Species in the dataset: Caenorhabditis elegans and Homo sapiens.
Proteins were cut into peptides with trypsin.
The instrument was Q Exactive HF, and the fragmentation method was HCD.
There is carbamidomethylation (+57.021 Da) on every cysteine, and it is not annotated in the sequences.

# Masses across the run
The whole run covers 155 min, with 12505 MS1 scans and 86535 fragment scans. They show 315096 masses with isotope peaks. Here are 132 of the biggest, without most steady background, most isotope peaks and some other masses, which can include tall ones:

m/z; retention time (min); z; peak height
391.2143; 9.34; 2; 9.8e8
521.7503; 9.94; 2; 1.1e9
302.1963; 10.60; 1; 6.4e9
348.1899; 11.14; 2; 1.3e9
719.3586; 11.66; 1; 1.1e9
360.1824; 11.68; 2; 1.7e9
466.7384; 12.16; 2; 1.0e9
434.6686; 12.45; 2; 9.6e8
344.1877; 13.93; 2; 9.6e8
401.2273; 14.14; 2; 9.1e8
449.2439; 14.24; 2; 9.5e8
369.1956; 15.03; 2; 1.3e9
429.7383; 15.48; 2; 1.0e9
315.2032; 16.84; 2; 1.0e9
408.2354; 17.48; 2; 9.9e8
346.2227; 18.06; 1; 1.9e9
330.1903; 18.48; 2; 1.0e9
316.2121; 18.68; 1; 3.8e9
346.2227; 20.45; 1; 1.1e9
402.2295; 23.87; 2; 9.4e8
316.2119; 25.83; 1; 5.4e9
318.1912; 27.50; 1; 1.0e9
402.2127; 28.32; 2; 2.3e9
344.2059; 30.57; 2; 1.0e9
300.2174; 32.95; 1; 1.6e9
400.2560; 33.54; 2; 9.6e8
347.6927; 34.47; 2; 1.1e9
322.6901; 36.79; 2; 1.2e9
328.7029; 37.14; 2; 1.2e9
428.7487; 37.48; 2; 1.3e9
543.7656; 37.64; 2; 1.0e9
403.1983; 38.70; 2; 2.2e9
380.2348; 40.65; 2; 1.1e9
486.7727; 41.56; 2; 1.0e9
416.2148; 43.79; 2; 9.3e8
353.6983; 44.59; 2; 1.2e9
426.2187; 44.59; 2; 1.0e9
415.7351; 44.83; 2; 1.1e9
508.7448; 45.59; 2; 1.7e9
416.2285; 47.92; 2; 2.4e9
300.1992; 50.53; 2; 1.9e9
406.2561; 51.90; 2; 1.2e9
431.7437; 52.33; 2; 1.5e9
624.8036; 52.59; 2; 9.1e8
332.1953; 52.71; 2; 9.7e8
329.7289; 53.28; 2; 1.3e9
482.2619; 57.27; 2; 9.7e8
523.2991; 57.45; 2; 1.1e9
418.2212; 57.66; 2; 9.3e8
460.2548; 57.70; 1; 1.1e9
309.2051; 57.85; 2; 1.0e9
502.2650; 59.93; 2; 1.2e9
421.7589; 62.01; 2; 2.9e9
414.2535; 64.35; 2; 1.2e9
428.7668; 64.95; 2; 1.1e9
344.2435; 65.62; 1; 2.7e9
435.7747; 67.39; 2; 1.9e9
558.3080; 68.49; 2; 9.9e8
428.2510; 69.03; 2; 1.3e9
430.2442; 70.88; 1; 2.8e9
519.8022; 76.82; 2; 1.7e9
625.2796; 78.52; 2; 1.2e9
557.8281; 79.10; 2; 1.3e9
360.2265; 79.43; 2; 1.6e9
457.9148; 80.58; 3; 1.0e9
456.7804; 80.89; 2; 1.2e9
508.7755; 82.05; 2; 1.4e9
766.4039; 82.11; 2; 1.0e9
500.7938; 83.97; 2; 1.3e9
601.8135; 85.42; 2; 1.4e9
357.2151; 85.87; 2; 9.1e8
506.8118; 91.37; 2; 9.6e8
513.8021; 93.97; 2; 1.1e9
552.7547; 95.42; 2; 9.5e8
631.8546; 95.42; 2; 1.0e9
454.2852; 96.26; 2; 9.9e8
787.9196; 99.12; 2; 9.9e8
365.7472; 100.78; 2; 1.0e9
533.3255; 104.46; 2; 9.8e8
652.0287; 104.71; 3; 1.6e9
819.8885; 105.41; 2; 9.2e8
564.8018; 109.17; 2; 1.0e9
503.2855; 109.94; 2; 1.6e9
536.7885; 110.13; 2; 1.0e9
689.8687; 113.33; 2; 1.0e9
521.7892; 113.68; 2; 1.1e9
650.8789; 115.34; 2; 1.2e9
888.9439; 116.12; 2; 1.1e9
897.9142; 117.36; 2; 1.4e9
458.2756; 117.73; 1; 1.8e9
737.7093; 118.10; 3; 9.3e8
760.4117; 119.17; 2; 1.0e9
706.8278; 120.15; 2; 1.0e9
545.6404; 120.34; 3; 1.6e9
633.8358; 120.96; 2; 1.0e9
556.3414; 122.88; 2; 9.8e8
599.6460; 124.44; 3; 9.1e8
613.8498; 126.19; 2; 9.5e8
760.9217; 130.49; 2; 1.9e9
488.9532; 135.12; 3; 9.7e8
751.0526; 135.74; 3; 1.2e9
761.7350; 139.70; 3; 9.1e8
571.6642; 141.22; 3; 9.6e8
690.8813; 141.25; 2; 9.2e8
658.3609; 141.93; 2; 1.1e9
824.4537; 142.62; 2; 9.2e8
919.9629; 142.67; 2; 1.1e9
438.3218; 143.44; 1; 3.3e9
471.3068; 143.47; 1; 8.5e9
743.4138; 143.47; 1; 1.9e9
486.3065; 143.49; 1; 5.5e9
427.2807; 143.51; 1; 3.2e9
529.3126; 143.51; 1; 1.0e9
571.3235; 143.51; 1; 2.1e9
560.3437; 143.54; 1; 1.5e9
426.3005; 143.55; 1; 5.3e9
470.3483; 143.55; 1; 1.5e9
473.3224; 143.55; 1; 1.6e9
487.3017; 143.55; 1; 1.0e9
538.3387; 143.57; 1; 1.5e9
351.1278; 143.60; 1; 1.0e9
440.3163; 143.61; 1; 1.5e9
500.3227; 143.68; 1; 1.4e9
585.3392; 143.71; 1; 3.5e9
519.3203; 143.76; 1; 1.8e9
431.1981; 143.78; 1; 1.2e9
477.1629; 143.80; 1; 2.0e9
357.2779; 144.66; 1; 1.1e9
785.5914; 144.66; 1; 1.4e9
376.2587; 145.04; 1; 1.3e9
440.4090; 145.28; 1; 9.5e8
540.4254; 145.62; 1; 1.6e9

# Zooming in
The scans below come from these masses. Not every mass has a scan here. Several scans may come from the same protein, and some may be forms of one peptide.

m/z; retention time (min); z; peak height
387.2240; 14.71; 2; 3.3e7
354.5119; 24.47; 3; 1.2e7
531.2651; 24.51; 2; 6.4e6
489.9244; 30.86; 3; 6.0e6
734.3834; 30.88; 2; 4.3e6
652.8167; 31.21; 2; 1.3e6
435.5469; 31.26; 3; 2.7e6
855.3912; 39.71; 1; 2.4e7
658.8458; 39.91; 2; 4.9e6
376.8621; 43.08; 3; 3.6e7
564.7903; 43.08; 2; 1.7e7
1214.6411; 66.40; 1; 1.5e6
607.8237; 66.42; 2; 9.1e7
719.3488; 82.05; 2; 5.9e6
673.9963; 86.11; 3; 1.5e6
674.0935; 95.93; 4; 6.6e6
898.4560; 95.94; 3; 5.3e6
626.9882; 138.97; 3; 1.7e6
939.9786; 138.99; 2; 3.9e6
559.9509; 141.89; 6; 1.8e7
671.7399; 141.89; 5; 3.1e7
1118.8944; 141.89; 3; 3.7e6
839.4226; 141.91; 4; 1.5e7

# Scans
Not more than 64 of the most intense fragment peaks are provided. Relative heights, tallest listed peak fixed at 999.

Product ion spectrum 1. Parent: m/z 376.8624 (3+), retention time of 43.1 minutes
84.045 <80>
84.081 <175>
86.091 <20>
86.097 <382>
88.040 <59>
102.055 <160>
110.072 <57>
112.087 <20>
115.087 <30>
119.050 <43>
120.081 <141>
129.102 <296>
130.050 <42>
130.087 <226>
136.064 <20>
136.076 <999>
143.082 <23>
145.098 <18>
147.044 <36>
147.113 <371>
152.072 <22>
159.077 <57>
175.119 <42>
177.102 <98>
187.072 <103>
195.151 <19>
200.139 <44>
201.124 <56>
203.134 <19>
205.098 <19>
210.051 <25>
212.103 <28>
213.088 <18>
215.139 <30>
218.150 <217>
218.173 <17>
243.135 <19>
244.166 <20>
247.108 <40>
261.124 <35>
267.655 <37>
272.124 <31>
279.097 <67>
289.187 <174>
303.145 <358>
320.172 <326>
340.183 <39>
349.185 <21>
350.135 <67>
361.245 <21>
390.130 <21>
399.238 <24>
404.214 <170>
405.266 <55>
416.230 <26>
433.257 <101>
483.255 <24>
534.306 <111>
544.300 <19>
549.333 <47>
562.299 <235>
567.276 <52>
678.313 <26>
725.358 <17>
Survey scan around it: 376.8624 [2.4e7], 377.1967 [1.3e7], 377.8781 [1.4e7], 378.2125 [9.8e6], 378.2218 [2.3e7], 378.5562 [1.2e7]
Proposed sequence: YRIEYDAAK
Probability: 99%
From: Lamin-1 (lmn-1, Q21443)
Annotated peaks: y1 at 147.113; y2 at 218.150; y3 at 289.187; y3²⁺ at 145.098; y4 at 404.214; y5 at 567.276; y8²⁺ at 483.255; b2 at 320.172; b3 at 433.257; b4 at 562.299; b5 at 725.358; y1-H2O at 129.102; y1-NH3 at 130.087; y2-H2O at 200.139; y2-NH3 at 201.124; y6-H2O at 678.313; b2-NH3 at 303.145; b3-NH3 at 416.230; a3 at 405.266; a4 at 534.306; AA-CO internal at 115.087; AA internal at 143.082; DA-CO internal at 159.077; DA internal at 187.072; IE-CO internal at 215.139; IE internal at 243.135; YD internal at 279.097; YDA internal at 350.135; RIE internal at 399.238; immonium E-H2O at 84.045; immonium K-NH3 at 84.081; immonium L/I at 86.097; immonium D at 88.040; immonium E at 102.055; immonium R-NH3 at 112.087; immonium Y at 136.076

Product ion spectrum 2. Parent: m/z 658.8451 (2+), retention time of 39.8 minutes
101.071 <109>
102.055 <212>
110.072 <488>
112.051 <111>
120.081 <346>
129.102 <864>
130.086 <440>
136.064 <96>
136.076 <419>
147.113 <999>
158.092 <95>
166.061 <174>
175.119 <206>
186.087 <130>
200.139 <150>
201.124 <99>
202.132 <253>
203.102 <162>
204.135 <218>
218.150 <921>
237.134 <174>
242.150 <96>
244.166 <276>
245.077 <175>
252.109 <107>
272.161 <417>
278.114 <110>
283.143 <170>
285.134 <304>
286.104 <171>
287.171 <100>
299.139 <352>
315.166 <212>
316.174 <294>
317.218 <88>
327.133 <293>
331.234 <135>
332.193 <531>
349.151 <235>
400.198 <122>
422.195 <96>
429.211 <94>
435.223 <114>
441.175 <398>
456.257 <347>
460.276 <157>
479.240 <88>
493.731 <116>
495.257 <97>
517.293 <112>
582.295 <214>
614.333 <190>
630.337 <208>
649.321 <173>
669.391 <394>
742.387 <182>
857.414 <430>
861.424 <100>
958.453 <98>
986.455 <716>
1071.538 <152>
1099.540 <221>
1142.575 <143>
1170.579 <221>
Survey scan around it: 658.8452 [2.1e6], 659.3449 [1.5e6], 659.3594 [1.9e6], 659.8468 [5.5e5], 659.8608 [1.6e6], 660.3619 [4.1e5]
Proposed sequence: RALDSAQDELAK
Probability: 99%
From: Lamin-1 (lmn-1, Q21443)
Annotated peaks: y1 at 147.113; y2 at 218.150; y3 at 331.234; y4 at 460.276; y8 at 861.424; b4 at 456.257; b6 at 614.333; b7 at 742.387; b8 at 857.414; b8²⁺ at 429.211; b9 at 986.455; b9²⁺ at 493.731; b10 at 1099.540; b11 at 1170.579; y1-H2O at 129.102; y1-NH3 at 130.086; y2-H2O at 200.139; y2-NH3 at 201.124; y9-H2O at 958.453; y10-H2O at 1071.538; y11-H2O at 1142.575; immonium Q at 101.071; immonium E at 102.055
Probably mixed in: FHHNIPPSALGK (2+), giving y2 at 204.135; b2 at 285.134; y3 at 317.218; b3 at 422.195; b5 at 649.321; y7 at 669.391

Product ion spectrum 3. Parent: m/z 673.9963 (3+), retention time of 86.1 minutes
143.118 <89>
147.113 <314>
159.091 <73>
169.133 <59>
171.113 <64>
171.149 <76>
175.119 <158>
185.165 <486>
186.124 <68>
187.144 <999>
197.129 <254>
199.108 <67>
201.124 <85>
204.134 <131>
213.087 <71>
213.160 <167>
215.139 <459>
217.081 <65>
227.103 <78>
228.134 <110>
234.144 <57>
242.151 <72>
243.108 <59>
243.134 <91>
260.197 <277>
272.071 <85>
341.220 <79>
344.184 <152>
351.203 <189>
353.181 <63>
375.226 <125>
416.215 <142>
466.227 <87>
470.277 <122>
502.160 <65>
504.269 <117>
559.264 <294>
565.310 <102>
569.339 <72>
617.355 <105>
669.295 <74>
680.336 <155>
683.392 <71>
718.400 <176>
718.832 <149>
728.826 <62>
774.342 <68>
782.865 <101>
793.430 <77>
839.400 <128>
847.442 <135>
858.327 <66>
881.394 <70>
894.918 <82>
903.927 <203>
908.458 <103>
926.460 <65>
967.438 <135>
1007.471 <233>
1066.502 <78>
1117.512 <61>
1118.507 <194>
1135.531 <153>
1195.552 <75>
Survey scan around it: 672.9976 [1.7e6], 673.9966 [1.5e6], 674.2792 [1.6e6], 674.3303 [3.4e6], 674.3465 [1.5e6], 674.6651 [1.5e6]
Proposed sequence: RVVDVNGEDQDIDYLNR
Probability: 90%
From: Lamin-1 (lmn-1, Q21443)
Annotated peaks: y1 at 175.119; y4 at 565.310; y5 at 680.336; y6 at 793.430; y7 at 908.458; y11²⁺ at 669.295; b4 at 470.277; b5 at 569.339; b6 at 683.392; b9-NH3 at 967.438

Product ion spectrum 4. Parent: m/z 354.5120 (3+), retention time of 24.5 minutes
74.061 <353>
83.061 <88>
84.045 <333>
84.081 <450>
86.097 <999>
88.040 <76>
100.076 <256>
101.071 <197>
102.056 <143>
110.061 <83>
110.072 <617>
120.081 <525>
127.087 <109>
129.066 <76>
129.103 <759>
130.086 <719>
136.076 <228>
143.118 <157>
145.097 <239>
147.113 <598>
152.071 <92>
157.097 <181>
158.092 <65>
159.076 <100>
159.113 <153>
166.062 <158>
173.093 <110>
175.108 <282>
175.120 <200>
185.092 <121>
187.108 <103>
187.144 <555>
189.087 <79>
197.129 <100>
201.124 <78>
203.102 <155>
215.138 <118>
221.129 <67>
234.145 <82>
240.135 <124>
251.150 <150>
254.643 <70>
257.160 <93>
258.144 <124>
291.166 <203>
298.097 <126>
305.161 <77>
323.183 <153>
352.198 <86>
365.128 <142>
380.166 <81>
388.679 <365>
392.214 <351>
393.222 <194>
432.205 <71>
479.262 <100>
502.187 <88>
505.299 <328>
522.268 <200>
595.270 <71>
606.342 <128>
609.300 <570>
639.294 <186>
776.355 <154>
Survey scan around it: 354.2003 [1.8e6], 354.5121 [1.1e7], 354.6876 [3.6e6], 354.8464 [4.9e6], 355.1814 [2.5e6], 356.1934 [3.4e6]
Proposed sequence: ATIHCGFQK
Probability: 99%
From: TransThyretin-Related family domain (ttr-34, A3FPK9)
Annotated peaks: y1 at 147.113; y1²⁺ at 74.061; y4 at 479.262; y4²⁺ at 240.135; y5 at 639.294; y6 at 776.355; y6²⁺ at 388.679; b2 at 173.093; y1-H2O at 129.103; y1-NH3 at 130.086; y2-H2O at 257.160; y2-NH3 at 258.144; y6-NH3²⁺ at 380.166; a2 at 145.097; TIH internal at 352.198; CGF internal at 365.128; HCGF internal at 502.187; immonium Q-NH3 at 84.045; immonium K-NH3 at 84.081; immonium L/I at 86.097; immonium Q at 101.071; immonium H at 110.072; immonium F at 120.081

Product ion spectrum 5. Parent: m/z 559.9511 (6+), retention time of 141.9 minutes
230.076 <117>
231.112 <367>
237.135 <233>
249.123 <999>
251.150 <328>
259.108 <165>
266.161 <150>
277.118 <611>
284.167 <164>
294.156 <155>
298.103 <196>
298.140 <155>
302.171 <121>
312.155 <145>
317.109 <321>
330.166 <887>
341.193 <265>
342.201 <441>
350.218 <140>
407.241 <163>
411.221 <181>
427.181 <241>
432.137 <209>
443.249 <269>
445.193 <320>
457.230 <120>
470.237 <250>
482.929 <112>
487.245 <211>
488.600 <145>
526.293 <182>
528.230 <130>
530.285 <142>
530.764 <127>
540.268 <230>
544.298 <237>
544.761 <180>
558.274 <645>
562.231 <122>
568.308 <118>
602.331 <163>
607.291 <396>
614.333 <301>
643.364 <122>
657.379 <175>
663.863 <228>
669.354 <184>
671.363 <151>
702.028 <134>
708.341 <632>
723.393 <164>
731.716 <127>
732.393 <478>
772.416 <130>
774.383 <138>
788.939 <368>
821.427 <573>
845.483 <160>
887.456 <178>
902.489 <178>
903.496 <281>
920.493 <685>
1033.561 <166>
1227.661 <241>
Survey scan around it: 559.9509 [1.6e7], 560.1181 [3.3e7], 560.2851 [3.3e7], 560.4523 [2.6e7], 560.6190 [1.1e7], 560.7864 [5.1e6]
Proposed sequence: TDIIDLSEFEADSNDILHVGHIVLTHEGHK
Probability: 99%
From: TransThyretin-Related family domain (ttr-34, A3FPK9)
Annotated peaks: y2 at 284.167; y3 at 341.193; y4 at 470.237; y5 at 607.291; y6 at 708.341; y7 at 821.427; y7²⁺ at 411.221; y8 at 920.493; y9 at 1033.561; y11 at 1227.661; y11²⁺ at 614.333; y12²⁺ at 663.863; y13²⁺ at 732.393; y13³⁺ at 488.600; y14²⁺ at 788.939; y14³⁺ at 526.293; y15²⁺ at 845.483; y16³⁺ at 602.331; y18³⁺ at 669.354; y21³⁺ at 774.383; b3 at 330.166; b4 at 443.249; b5 at 558.274; b6 at 671.363; y2-H2O at 266.161; y8-H2O at 902.489; y13-H2O²⁺ at 723.393; b3-H2O at 312.155; b5-H2O at 540.268; a3 at 302.171; a5 at 530.285; a6 at 643.364; ND internal at 230.076; HV internal at 237.135; EF-CO internal at 249.123; LH internal at 251.150; EF-H2O internal at 259.108; EF internal at 277.118; HVG internal at 294.156; DSN internal at 317.109; DII internal at 342.201; LHV internal at 350.218; LHVG internal at 407.241; DSND internal at 432.137; DLSE internal at 445.193; DIID internal at 457.230

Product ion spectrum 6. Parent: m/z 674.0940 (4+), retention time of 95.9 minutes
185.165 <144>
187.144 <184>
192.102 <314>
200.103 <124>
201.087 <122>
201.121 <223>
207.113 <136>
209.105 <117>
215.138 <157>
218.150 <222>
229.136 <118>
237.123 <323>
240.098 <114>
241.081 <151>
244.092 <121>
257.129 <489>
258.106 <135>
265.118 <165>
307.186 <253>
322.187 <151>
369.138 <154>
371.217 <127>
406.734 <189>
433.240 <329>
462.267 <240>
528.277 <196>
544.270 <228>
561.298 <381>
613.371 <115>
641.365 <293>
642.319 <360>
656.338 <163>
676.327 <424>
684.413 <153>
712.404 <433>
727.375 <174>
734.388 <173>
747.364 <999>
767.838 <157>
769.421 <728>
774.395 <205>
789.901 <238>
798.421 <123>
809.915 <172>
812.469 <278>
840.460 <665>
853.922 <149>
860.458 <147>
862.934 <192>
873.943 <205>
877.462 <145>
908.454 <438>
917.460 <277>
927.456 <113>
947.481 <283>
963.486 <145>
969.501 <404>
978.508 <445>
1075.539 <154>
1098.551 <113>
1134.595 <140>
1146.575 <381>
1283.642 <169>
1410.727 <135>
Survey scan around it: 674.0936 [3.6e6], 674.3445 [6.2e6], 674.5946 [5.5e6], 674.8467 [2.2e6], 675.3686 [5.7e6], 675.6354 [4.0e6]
Proposed sequence: LERELAGAEEQALHAQSIADQSQAK
Probability: 99%
From: Lamin-1 (lmn-1, Q21443)
Annotated peaks: y2 at 218.150; y4 at 433.240; y5 at 561.298; y6 at 676.327; y7 at 747.364; y8 at 860.458; y9 at 947.481; y10 at 1075.539; y11 at 1146.575; y12 at 1283.642; y12²⁺ at 642.319; y14²⁺ at 734.388; y15²⁺ at 798.421; y16²⁺ at 862.934; y17²⁺ at 927.456; b4 at 528.277; b5 at 641.365; b6 at 712.404; b7 at 769.421; b8 at 840.460; b9 at 969.501; b10 at 1098.551; b13 at 1410.727; b14²⁺ at 774.395; b15²⁺ at 809.915; b16²⁺ at 873.943; b17²⁺ at 917.460; y2-NH3 at 201.121; y5-NH3 at 544.270; y15-NH3²⁺ at 789.901; y16-H2O²⁺ at 853.922; b17-H2O²⁺ at 908.454; a2 at 215.138; a5 at 613.371; a8 at 812.469; QA internal at 200.103; AE internal at 201.087; HA internal at 209.105; DQ internal at 244.092; ALH internal at 322.187

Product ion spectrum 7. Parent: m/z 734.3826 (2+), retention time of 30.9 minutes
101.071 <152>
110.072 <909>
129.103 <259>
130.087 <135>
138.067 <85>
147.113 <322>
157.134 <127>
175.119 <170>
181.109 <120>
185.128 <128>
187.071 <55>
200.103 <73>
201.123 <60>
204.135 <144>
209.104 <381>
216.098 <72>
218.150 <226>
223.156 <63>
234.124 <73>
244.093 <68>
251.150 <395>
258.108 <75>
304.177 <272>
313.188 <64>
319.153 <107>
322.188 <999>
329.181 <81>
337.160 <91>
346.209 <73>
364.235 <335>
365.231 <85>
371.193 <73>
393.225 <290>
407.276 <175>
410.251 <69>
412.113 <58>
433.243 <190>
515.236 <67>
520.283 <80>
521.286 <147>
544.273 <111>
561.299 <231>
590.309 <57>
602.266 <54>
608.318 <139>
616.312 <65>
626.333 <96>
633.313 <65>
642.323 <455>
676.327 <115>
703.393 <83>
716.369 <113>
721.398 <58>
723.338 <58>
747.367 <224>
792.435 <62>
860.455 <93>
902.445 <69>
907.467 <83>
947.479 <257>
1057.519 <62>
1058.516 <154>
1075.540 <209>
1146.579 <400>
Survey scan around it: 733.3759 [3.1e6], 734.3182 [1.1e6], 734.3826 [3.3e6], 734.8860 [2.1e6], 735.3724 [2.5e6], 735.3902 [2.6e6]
Compared with scan 6, this peptide measures about 1225.60 Da lighter. Shared peaks include scan 6's y5, y6, y7, y8, y9, y10, y11 and y12²⁺. Shifted by that mass: scan 6's b13 to 185.128 (b2 here).
Proposed sequence: ALHAQSIADQSQAK
Probability: 99%
From: Lamin-1 (lmn-1, Q21443)
Annotated peaks: y1 at 147.113; y2 at 218.150; y3 at 346.209; y4 at 433.243; y5 at 561.299; y6 at 676.327; y7 at 747.367; y8 at 860.455; y9 at 947.479; y10 at 1075.540; y11 at 1146.579; y12²⁺ at 642.323; b2 at 185.128; b3 at 322.188; b4 at 393.225; b5 at 521.286; b6 at 608.318; b7 at 721.398; b8 at 792.435; b9 at 907.467; y1-H2O at 129.103; y1-NH3 at 130.087; y2-NH3 at 201.123; y3-NH3 at 329.181; y5-NH3 at 544.273; y10-H2O at 1057.519; y10-NH3 at 1058.516; y12-H2O²⁺ at 633.313; b3-H2O at 304.177; b6-H2O at 590.309; b7-H2O at 703.393; a2 at 157.134; a4 at 365.231; HA-CO internal at 181.109; AD internal at 187.071; AQ internal at 200.103; HA internal at 209.104; QS internal at 216.098; LH-CO internal at 223.156; DQ internal at 244.093; LH internal at 251.150; HAQ internal at 337.160; immonium Q at 101.071; immonium H at 110.072

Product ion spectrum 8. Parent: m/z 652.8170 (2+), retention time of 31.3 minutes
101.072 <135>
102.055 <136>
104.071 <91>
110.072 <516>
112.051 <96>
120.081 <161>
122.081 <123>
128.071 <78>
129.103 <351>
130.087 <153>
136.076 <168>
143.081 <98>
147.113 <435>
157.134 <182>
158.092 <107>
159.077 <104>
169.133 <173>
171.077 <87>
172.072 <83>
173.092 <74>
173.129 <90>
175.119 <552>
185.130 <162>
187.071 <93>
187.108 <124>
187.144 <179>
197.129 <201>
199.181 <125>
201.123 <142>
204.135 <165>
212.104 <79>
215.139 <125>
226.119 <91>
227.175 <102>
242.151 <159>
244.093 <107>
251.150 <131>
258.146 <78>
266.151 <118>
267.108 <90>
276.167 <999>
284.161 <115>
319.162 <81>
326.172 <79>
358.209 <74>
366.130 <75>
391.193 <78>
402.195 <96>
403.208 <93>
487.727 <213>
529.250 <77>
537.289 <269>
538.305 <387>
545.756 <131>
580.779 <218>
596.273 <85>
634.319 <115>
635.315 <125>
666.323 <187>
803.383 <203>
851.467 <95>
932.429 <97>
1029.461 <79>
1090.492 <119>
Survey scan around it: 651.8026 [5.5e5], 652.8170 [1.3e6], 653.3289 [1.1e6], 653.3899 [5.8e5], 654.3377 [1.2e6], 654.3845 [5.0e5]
Proposed sequence: LTSAEHFQDTR
Probability: 99%
From: NADPH-dependent diflavin oxidoreductase 1 (fre-1, M1ZMI3)
Annotated peaks: y1 at 175.119; y2 at 276.167; y3 at 391.193; y5 at 666.323; y6 at 803.383; y6²⁺ at 402.195; y7 at 932.429; y9 at 1090.492; y9²⁺ at 545.756; y10²⁺ at 596.273; b2 at 215.139; b9 at 1029.461; y1-NH3 at 158.092; b2-H2O at 197.129; b3-H2O at 284.161; a2 at 187.144; immonium Q at 101.072; immonium E at 102.055; immonium H at 110.072; immonium F at 120.081

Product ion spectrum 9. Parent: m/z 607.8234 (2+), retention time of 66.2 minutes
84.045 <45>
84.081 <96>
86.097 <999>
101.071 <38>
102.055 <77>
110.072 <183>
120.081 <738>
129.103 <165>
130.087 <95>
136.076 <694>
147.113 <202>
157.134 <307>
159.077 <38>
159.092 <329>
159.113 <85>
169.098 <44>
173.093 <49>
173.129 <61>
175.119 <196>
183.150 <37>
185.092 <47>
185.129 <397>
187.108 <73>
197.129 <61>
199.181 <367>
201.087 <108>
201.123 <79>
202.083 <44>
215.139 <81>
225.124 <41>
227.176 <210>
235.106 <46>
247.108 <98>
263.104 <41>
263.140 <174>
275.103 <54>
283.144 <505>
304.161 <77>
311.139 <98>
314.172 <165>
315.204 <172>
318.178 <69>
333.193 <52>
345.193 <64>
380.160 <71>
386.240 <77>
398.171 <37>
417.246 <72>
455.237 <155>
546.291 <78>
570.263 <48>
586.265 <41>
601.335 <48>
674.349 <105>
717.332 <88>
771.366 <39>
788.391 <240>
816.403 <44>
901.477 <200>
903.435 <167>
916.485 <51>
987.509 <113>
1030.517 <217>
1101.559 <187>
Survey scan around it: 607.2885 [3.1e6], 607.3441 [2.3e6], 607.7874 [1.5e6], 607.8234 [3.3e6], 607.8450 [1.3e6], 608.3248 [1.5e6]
Proposed sequence: IAELNQEIER
Probability: 99%
From: Lamin-1 (lmn-1, Q21443)
Annotated peaks: y1 at 175.119; y2 at 304.161; y3 at 417.246; y4 at 546.291; y5 at 674.349; y6 at 788.391; y7 at 901.477; y8 at 1030.517; y9 at 1101.559; b2 at 185.129; b3 at 314.172; y6-NH3 at 771.366; a2 at 157.134; immonium E-H2O at 84.045; immonium L/I at 86.097; immonium Q at 101.071; immonium E at 102.055
Probably mixed in: ILASDLSQAPAK (2+), giving y1 at 147.113; b2 at 227.176; y3 at 315.204; y4 at 386.240; y6 at 601.335; y10 at 987.509

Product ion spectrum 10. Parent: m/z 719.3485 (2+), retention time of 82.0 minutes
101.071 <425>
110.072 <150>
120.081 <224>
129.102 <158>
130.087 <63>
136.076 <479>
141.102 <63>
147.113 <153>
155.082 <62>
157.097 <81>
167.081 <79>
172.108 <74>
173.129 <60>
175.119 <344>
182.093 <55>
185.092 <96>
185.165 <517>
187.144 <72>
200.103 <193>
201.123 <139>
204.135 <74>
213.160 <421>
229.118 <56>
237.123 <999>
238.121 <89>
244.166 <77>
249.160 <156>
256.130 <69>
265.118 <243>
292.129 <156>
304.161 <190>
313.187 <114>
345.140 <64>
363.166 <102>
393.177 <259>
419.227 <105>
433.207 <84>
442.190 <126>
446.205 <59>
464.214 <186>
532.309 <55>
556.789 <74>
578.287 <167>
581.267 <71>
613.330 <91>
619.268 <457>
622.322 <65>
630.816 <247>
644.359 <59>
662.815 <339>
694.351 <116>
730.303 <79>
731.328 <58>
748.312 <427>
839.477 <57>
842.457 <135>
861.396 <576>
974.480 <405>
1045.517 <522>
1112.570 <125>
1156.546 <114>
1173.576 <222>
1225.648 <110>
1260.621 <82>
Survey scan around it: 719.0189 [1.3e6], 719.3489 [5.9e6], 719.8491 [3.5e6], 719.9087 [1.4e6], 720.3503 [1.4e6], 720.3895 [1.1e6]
Proposed sequence: TYQALLEGEEER
Probability: 99%
From: Lamin-1 (lmn-1, Q21443)
Annotated peaks: y1 at 175.119; y2 at 304.161; y3 at 433.207; y5 at 619.268; y6 at 748.312; y7 at 861.396; y8 at 974.480; y9 at 1045.517; y10 at 1173.576; b2 at 265.118; b3 at 393.177; b4 at 464.214; y6-H2O at 730.303; y10-NH3 at 1156.546; y10-H2O²⁺ at 578.287; b4-H2O at 446.205; a2 at 237.123; QA-CO internal at 172.108; QA internal at 200.103; YQ internal at 292.129; QAL internal at 313.187; YQA internal at 363.166; immonium Q at 101.071; immonium Y at 136.076

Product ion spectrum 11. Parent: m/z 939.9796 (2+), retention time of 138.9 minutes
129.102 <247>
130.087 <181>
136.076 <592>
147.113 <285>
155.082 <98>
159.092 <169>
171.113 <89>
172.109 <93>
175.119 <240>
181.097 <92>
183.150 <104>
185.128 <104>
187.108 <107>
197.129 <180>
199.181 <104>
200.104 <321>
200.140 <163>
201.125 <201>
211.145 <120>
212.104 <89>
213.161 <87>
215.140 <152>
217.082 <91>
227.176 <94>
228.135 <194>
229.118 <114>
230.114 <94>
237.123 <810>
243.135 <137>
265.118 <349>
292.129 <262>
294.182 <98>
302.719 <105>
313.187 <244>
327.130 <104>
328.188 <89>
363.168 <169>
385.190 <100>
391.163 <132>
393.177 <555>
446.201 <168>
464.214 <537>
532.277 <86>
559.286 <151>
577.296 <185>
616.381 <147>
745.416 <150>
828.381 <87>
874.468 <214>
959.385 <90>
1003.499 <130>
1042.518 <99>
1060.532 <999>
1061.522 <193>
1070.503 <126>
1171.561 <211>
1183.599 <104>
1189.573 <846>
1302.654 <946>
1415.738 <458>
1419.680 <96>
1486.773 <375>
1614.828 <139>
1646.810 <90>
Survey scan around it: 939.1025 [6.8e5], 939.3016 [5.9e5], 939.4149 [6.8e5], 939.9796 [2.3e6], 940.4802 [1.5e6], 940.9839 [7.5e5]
Compared with scan 10, this peptide measures about 441.26 Da heavier. The peaks in common include scan 10's b2, b3 and b4. Shifted by that mass: scan 10's y1 to 616.381 (y5 here), y2 to 745.416 (y6 here), y3 to 874.468 (y7 here), y5 to 1060.532 (y9 here), y6 to 1189.573 (y10 here).
Proposed sequence: TYQALLEGEEERLNLT
Probability: 99%
From: Lamin-1 (lmn-1, Q21443)
Annotated peaks: y5 at 616.381; y6 at 745.416; y7 at 874.468; y8 at 1003.499; y9 at 1060.532; y10 at 1189.573; y11 at 1302.654; y12 at 1415.738; y13 at 1486.773; y14 at 1614.828; b2 at 265.118; b3 at 393.177; b4 at 464.214; b5 at 577.296; b12 at 1419.680; b14 at 1646.810; y2-H2O at 215.140; y9-H2O at 1042.518; y10-H2O at 1171.561; b4-H2O at 446.201; b5-H2O at 559.286; a2 at 237.123; QA-CO internal at 172.109; AL internal at 185.128; LL-CO internal at 199.181; QA internal at 200.104; LN-CO internal at 200.140; LL internal at 227.176; LN internal at 228.135; LE internal at 243.135; YQ internal at 292.129; QAL internal at 313.187; YQA internal at 363.168; immonium Y at 136.076

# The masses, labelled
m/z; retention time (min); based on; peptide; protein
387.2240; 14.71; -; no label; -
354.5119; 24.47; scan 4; ATIHCGFQK; ttr-34
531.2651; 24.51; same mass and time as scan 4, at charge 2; ATIHCGFQK; ttr-34
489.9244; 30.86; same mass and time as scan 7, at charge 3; ALHAQSIADQSQAK; lmn-1
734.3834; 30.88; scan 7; ALHAQSIADQSQAK; lmn-1
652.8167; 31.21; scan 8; LTSAEHFQDTR; fre-1
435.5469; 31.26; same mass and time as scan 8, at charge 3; LTSAEHFQDTR; fre-1
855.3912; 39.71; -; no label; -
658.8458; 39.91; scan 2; RALDSAQDELAK; lmn-1
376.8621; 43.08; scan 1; YRIEYDAAK; lmn-1
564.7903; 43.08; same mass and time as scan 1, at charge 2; YRIEYDAAK; lmn-1
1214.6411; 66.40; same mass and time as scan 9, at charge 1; IAELNQEIER; lmn-1
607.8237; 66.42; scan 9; IAELNQEIER; lmn-1
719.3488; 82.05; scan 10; TYQALLEGEEER; lmn-1
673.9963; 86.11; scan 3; RVVDVNGEDQDIDYLNR; lmn-1
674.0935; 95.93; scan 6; LERELAGAEEQALHAQSIADQSQAK; lmn-1
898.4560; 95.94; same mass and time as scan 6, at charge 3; LERELAGAEEQALHAQSIADQSQAK; lmn-1
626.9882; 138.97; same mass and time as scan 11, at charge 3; TYQALLEGEEERLNLT; lmn-1
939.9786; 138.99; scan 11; TYQALLEGEEERLNLT; lmn-1
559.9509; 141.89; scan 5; TDIIDLSEFEADSNDILHVGHIVLTHEGHK; ttr-34
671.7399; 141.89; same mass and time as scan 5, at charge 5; TDIIDLSEFEADSNDILHVGHIVLTHEGHK; ttr-34
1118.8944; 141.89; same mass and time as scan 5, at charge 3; TDIIDLSEFEADSNDILHVGHIVLTHEGHK; ttr-34
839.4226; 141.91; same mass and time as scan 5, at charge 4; TDIIDLSEFEADSNDILHVGHIVLTHEGHK; ttr-34

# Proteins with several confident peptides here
- Scans 1, 2, 3, 6, 7, 9, 10 and 11: 8 peptides of Lamin-1 (lmn-1, Q21443). These scans cover residues 104-124, 137-161, 345-354, 375-390 and 419-435 of its 566 residues.
- Scans 4 and 5: 2 peptides of TransThyretin-Related family domain (ttr-34, A3FPK9). These scans cover residues 22-30 and 98-127 of its 132 residues.